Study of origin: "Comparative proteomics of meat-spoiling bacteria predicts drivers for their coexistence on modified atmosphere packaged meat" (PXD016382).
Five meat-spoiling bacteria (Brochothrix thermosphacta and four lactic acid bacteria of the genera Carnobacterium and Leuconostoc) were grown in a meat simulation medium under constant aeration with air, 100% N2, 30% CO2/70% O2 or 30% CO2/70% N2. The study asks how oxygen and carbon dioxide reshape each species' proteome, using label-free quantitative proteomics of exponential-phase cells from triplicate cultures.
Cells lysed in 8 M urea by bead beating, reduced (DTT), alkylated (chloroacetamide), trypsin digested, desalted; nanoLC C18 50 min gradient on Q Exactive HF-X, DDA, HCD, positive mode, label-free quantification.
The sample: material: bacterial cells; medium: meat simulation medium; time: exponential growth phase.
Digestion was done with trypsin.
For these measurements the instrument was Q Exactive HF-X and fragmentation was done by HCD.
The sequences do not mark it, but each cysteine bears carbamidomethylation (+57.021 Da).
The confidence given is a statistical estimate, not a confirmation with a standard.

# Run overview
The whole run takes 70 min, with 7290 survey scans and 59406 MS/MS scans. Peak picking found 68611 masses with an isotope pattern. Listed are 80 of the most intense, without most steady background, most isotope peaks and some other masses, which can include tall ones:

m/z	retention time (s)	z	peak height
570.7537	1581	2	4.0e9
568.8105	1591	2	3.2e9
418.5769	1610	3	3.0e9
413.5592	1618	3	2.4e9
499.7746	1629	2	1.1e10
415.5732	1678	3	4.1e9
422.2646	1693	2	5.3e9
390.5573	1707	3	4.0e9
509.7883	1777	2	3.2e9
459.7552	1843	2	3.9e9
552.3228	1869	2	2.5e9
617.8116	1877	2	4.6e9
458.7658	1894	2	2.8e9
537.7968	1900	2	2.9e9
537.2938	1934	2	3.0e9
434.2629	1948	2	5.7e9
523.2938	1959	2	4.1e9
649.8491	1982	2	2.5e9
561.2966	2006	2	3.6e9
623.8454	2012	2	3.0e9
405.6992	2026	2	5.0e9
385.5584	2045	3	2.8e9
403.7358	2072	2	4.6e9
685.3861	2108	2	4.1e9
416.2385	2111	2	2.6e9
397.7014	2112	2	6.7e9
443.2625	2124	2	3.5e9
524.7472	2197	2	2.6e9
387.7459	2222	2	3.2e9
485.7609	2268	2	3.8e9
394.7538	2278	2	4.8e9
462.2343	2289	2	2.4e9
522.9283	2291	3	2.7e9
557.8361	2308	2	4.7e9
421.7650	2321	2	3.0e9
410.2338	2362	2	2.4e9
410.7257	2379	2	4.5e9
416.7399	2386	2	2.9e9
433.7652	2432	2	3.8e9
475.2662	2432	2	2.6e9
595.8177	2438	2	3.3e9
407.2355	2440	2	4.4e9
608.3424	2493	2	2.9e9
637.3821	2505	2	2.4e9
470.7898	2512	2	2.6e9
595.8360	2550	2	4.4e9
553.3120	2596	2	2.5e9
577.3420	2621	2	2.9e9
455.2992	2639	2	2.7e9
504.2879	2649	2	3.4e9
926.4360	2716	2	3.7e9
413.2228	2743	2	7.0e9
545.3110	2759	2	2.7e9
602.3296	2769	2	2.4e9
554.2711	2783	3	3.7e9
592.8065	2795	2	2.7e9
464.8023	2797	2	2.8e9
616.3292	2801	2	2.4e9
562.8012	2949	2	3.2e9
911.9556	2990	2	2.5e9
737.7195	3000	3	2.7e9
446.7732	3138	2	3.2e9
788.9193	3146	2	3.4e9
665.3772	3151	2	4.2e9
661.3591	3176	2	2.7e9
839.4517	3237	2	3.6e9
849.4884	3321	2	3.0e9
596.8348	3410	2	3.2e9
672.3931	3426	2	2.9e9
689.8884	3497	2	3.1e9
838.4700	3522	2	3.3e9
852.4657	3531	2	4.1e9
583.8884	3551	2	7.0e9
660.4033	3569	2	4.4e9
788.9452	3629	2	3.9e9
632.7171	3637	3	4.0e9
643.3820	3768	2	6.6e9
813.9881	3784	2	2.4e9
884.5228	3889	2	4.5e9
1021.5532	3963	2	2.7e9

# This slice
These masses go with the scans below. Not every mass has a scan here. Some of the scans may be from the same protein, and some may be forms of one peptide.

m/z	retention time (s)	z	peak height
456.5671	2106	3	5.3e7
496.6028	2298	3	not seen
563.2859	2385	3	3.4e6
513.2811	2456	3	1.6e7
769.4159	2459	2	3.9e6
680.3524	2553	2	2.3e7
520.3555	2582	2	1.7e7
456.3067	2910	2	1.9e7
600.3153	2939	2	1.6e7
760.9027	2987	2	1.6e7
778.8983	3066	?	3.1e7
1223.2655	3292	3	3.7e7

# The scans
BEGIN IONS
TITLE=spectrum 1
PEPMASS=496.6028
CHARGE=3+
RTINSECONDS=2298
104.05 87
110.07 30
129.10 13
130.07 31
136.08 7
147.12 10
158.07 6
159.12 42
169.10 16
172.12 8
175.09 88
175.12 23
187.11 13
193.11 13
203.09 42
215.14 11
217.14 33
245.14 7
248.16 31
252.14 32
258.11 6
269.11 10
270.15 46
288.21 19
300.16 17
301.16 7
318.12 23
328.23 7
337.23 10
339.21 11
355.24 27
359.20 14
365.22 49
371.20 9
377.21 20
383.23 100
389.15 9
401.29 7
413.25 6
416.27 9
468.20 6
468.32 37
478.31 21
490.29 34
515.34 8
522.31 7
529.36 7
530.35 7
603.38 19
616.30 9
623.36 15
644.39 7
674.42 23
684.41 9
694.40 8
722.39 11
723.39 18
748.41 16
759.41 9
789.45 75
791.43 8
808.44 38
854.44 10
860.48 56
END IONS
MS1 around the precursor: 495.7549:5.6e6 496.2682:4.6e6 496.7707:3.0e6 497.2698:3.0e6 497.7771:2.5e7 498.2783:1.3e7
First choice: KEATGELDEVQIR (90%)
Labelled peaks: 175.12 [y1], 288.21 [y2], 416.27 [y3], 515.34 [y4], 616.30 [b6], 644.39 [y5], 759.41 [y6]
Further peaks fit a co-eluting peptide: MADAIIETK/2 at m/z 496.27, with 147.12 [y1], 203.09 [b2], 248.16 [y2], 318.12 [b3], 377.21 [y3], 389.15 [b4], 490.29 [y4], 603.38 [y5], 674.42 [y6], 789.45 [y7], 860.48 [y8]

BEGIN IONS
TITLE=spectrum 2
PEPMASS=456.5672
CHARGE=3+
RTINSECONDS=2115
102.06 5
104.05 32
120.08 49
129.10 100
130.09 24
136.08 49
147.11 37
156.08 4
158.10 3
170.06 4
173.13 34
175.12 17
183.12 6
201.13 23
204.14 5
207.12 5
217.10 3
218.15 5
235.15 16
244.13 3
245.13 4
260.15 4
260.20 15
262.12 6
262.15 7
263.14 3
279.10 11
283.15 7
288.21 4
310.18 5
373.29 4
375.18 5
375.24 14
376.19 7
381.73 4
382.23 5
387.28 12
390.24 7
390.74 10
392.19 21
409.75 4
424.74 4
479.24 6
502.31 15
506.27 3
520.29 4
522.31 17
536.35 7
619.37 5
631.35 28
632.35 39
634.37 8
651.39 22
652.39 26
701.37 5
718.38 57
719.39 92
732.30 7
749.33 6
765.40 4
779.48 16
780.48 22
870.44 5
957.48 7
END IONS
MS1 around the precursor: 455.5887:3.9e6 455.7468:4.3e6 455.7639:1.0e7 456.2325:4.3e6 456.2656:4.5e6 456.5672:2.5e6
First choice: YREENGPFLSR (99%)
Labelled peaks: 102.06 [imm(E)], 120.08 [imm(F)], 136.08 [imm(Y)], 158.10 [y1-NH3], 175.12 [y1], 262.15 [y2], 310.18 [y5 2+], 375.24 [y3], 522.31 [y4], 619.37 [y5], 732.30 [b6-NH3], 749.33 [b6]

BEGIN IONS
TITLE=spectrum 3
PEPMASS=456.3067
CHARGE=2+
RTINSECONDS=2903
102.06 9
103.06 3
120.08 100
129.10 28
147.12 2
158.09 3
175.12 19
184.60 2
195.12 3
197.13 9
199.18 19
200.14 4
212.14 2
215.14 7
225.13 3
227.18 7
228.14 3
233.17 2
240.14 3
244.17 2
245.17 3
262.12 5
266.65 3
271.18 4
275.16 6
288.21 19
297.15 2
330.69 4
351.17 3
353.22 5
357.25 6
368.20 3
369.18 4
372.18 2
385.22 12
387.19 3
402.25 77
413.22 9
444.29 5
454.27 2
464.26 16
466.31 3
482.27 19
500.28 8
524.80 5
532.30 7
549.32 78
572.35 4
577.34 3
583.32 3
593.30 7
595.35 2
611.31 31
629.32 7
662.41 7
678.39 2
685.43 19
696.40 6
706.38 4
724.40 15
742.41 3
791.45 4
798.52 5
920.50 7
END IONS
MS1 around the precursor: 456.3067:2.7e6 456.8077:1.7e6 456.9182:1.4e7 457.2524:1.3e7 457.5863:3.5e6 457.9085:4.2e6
First choice: LLLQSPLK (90%)
Labelled peaks: 129.10 [y1-H2O], 147.12 [y1], 199.18 [a2], 227.18 [b2], 357.25 [y3], 444.29 [y4], 572.35 [y5], 685.43 [y6], 798.52 [y7]

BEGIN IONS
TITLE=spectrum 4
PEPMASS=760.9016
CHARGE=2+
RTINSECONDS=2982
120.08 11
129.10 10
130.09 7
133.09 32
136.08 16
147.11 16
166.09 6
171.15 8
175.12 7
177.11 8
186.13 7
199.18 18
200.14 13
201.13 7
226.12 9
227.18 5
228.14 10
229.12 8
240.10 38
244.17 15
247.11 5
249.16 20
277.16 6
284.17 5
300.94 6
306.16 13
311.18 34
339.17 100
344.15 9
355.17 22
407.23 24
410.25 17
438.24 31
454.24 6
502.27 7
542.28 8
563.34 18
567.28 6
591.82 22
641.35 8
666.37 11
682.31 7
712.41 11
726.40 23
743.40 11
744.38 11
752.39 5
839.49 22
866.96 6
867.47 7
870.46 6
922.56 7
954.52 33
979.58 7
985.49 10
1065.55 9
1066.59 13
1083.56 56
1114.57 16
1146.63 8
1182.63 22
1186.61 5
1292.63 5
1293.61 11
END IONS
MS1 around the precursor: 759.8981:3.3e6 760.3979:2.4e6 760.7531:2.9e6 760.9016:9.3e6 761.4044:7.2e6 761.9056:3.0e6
First choice: (-17.03)-QQVVEDLYRPYK (99%)
Labelled peaks: 129.10 [y1-H2O], 130.09 [y1-NH3], 136.08 [imm(Y)], 147.11 [y1], 200.14 [int. QV-CO], 201.13 [int. VE-CO], 228.14 [int. QV], 229.12 [int. VE], 240.10 [b2], 249.16 [int. LY-CO], 277.16 [int. LY], 311.18 [a3], 339.17 [b3], 344.15 [int. VED], 407.23 [y3], 410.25 [a4], 438.24 [b4], 542.28 [y8 2+], 563.34 [y4], 567.28 [b5], 591.82 [y9 2+], 641.35 [y10 2+], 682.31 [b6], 726.40 [y5], 752.39 [prec-NH3 2+], 839.49 [y6], 954.52 [y7], 1065.55 [y8-H2O], 1083.56 [y8], 1114.57 [b9], 1182.63 [y9]

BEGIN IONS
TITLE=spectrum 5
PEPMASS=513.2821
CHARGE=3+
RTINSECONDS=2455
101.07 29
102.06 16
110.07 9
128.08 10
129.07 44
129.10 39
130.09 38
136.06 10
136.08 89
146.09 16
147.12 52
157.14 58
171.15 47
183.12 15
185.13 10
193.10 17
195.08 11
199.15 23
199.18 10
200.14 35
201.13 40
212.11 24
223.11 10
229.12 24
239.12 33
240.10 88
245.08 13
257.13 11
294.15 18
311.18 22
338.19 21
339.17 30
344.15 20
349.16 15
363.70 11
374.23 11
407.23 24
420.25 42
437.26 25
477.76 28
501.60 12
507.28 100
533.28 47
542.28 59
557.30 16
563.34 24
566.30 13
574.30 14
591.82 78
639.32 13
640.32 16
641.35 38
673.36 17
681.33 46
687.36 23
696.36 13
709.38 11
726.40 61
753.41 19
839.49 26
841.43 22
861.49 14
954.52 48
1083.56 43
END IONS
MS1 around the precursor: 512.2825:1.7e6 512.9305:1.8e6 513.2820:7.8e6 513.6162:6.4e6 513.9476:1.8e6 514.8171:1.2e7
Compared with scan 4, the neutral mass is about 17.04 Da heavier. The peaks in common include scan 4's y4, y5, y6, y7, y8, y8 2+, y9 2+ and y10 2+.
First choice: QQVVEDLYRPYK (99%)
Labelled peaks: 101.07 [a1], 102.06 [imm(E)], 129.10 [y1-H2O], 130.09 [y1-NH3], 136.08 [imm(Y)], 147.12 [y1], 171.15 [int. VV-CO], 199.15 [int. VV], 201.13 [int. VE-CO], 229.12 [int. VE], 239.12 [b2-H2O], 240.10 [b2-NH3], 245.08 [int. ED], 257.13 [b2], 338.19 [b3-H2O], 339.17 [b3-NH3], 344.15 [int. VED], 363.70 [y5 2+], 407.23 [y3], 420.25 [y6 2+], 437.26 [b4-H2O], 477.76 [y7 2+], 507.28 [prec-H2O 3+], 533.28 [y8-H2O 2+], 542.28 [y8 2+], 557.30 [b9-H2O 2+], 563.34 [y4], 566.30 [b9 2+], 591.82 [y9 2+], 641.35 [y10 2+], 681.33 [b6-H2O], 687.36 [b11-H2O 2+], 696.36 [b11 2+], 709.38 [y5-NH3], 726.40 [y5], 839.49 [y6], 954.52 [y7], 1083.56 [y8]

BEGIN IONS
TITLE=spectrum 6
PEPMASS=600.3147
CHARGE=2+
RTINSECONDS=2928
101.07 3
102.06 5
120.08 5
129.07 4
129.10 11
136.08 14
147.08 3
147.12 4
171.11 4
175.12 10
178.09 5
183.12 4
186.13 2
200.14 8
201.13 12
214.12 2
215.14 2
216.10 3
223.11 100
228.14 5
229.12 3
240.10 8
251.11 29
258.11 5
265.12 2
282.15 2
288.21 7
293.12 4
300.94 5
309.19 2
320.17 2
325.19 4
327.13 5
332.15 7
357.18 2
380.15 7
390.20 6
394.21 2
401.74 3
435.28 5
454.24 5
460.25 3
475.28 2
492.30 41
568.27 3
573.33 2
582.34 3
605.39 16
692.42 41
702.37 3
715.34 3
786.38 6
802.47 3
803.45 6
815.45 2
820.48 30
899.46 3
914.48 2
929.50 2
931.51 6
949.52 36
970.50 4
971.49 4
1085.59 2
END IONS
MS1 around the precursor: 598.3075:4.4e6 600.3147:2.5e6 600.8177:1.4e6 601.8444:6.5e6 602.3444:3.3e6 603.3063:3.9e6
First choice: SYEQSIGFLR (99%)
Labelled peaks: 101.07 [imm(Q)], 102.06 [imm(E)], 120.08 [imm(F)], 136.08 [imm(Y)], 171.11 [int. IG], 175.12 [y1], 183.12 [int. SI-H2O], 201.13 [int. SI], 216.10 [int. QS], 223.11 [a2], 240.10 [int. EQ-H2O], 251.11 [b2], 258.11 [int. EQ], 265.12 [int. YE-CO], 288.21 [y2], 293.12 [int. YE], 380.15 [b3], 401.74 [y7-H2O 2+], 435.28 [y3], 492.30 [y4], 605.39 [y5], 692.42 [y6], 802.47 [y7-H2O], 803.45 [y7-NH3], 820.48 [y7], 931.51 [y8-H2O], 949.52 [y8]

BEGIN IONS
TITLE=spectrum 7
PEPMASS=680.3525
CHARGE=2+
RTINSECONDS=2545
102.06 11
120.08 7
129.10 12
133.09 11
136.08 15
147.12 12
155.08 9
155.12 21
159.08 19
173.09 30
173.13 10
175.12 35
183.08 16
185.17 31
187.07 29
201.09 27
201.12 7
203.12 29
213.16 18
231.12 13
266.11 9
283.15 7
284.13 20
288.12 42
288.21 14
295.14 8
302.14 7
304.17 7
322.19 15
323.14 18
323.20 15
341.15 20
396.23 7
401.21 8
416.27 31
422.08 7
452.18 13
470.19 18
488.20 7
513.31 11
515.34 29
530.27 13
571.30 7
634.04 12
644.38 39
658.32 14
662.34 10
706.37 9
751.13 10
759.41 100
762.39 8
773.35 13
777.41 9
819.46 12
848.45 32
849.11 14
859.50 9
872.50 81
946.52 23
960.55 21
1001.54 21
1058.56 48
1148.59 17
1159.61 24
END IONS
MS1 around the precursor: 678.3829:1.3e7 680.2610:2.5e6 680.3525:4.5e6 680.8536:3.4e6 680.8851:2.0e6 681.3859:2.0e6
Relative to scan 1, this peptide measures about 128.10 Da lighter. Recurring here: scan 1's y1, y2, y3, y4, y5 and y6. Shifted by that mass: scan 1's b6 to 488.20 (b5 here).
First choice: EATGELDEVQIR (99%)
Labelled peaks: 102.06 [a1], 159.08 [int. TG], 173.09 [a2], 175.12 [y1], 183.08 [b2-H2O], 187.07 [int. GE], 201.09 [b2], 284.13 [b3-H2O], 288.12 [int. TGE], 288.21 [y2], 302.14 [b3], 341.15 [b4-H2O], 401.21 [int. TGEL], 416.27 [y3], 470.19 [b5-H2O], 488.20 [b5], 515.34 [y4], 571.30 [y10-H2O 2+], 644.38 [y5], 759.41 [y6], 872.50 [y7], 1001.54 [y8], 1058.56 [y9], 1159.61 [y10]

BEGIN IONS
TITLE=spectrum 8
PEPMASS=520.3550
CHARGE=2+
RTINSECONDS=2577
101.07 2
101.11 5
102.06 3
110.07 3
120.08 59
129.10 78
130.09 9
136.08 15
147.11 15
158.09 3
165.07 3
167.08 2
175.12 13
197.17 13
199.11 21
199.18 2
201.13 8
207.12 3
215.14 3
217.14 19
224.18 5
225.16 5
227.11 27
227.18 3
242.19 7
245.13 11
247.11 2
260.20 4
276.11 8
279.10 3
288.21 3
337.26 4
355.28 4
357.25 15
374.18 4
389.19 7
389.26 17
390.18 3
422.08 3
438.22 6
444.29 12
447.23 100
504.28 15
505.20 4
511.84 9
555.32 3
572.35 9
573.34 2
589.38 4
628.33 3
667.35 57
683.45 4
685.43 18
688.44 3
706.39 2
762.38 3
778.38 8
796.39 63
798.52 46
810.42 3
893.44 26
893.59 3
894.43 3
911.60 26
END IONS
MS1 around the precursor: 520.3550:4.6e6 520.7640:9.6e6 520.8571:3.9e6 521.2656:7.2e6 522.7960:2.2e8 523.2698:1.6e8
Relative to scan 3, the neutral mass is about 128.10 Da heavier. Shared peaks include that scan's y1, y3, y4, y5, y6 and y7. Shifted by that mass: scan 3's b2 to 355.28 (b3 here).
First choice: KLLLQSPLK (99%)
Labelled peaks: 101.07 [imm(Q)], 101.11 [a1], 129.10 [y1-H2O], 130.09 [y1-NH3], 147.11 [y1], 224.18 [b2-H2O], 225.16 [b2-NH3], 242.19 [b2], 260.20 [y2], 337.26 [b3-H2O], 355.28 [b3], 357.25 [y3], 444.29 [y4], 511.84 [prec-NH3 2+], 555.32 [y5-NH3], 572.35 [y5], 683.45 [b6], 685.43 [y6], 798.52 [y7], 893.59 [b8], 911.60 [y8]
Further peaks fit a co-eluting peptide: FPEYDTLR/2 at m/z 520.76, with 175.12 [y1], 245.13 [b2], 288.21 [y2], 374.18 [b3], 389.26 [y3], 504.28 [y4], 667.35 [y5], 796.39 [y6], 893.44 [y7]

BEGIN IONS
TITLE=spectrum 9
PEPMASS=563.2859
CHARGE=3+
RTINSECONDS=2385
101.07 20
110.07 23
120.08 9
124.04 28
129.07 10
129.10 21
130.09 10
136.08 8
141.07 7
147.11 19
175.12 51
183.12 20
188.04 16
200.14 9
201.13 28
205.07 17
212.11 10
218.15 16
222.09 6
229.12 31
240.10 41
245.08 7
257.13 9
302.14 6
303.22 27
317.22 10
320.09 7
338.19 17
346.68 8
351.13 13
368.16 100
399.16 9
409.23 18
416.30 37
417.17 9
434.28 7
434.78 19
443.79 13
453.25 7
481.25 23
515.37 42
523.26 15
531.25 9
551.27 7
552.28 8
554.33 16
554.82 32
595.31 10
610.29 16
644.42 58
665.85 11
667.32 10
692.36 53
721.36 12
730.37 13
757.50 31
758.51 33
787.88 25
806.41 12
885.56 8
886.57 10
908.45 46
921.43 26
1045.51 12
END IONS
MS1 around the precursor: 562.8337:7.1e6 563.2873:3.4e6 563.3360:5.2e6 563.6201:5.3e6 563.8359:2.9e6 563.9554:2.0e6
First choice: LDETAIHPESYDVAK (99%)
Labelled peaks: 110.07 [imm(H)], 129.10 [y1-H2O], 130.09 [y1-NH3], 136.08 [imm(Y)], 147.11 [y1], 200.14 [y2-H2O], 201.13 [a2], 218.15 [y2], 229.12 [b2], 302.14 [int. ETA], 317.22 [y3], 417.17 [int. DETA], 523.26 [y9 2+], 665.85 [y12 2+], 721.36 [y13-H2O 2+], 730.37 [y13 2+], 787.88 [y14 2+], 908.45 [y8], 1045.51 [y9]
Further peaks fit a co-eluting peptide: GM(+15.99)DNPWAYR/2 at m/z 563.25, with 175.12 [y1], 205.07 [b2], 320.09 [b3], 338.19 [y2], 409.23 [y3], 595.31 [y4], 692.36 [y5], 806.41 [y6], 921.43 [y7]

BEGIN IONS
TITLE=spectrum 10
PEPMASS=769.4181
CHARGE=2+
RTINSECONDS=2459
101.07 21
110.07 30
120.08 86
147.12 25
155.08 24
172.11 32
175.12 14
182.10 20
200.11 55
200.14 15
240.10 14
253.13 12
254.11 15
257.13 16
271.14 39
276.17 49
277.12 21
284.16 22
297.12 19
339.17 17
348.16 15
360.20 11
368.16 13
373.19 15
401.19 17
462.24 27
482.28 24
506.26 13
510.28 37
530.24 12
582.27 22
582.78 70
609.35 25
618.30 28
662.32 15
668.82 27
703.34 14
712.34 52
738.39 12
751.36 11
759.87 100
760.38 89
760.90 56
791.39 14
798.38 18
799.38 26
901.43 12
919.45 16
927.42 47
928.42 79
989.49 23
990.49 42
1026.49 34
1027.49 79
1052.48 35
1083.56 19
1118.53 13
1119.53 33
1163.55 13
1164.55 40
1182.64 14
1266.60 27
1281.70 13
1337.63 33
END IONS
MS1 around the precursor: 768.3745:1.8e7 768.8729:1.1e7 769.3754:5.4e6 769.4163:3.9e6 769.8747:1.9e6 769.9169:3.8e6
Same neutral mass as scan 5, in a different charge state and at about the same time. Shared peaks include that scan's b2, y1 and y8.
First choice: QQVVEDLYRPYK (90%)
Labelled peaks: 101.07 [a1], 147.12 [y1], 240.10 [b2-NH3], 257.13 [b2], 339.17 [b3-NH3], 760.90 [prec-NH3 2+], 1083.56 [y8], 1182.64 [y9], 1281.70 [y10]
Further peaks fit a co-eluting peptide: QAAFEAQQAEWEK/2 at m/z 768.37, with 200.11 [b2], 271.14 [b3], 462.24 [y3], 618.30 [b6], 662.32 [y5], 989.49 [y8], 1118.53 [y9]

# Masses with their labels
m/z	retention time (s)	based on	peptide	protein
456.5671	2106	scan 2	YREENGPFLSR	tex
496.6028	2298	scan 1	KEATGELDEVQIR	tex
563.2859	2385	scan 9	LDETAIHPESYDVAK	tex
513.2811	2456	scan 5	QQVVEDLYRPYK	tex
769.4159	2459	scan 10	QQVVEDLYRPYK	tex
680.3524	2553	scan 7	EATGELDEVQIR	tex
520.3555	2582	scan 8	KLLLQSPLK	tex
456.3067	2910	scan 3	LLLQSPLK	tex
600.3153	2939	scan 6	SYEQSIGFLR	tex
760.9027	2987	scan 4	(-17.03)-QQVVEDLYRPYK	tex
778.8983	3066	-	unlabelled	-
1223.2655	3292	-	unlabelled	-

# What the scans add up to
- Scans 1, 2, 3, 4, 5, 6, 7, 8, 9 and 10: 8 peptides of RNA helicase transcriptional accessory protein (tex, A0A1D2LP95). These scans cover residues 41-53, 96-107, 308-316, 515-525, 538-547 and 555-569 of its 721 residues.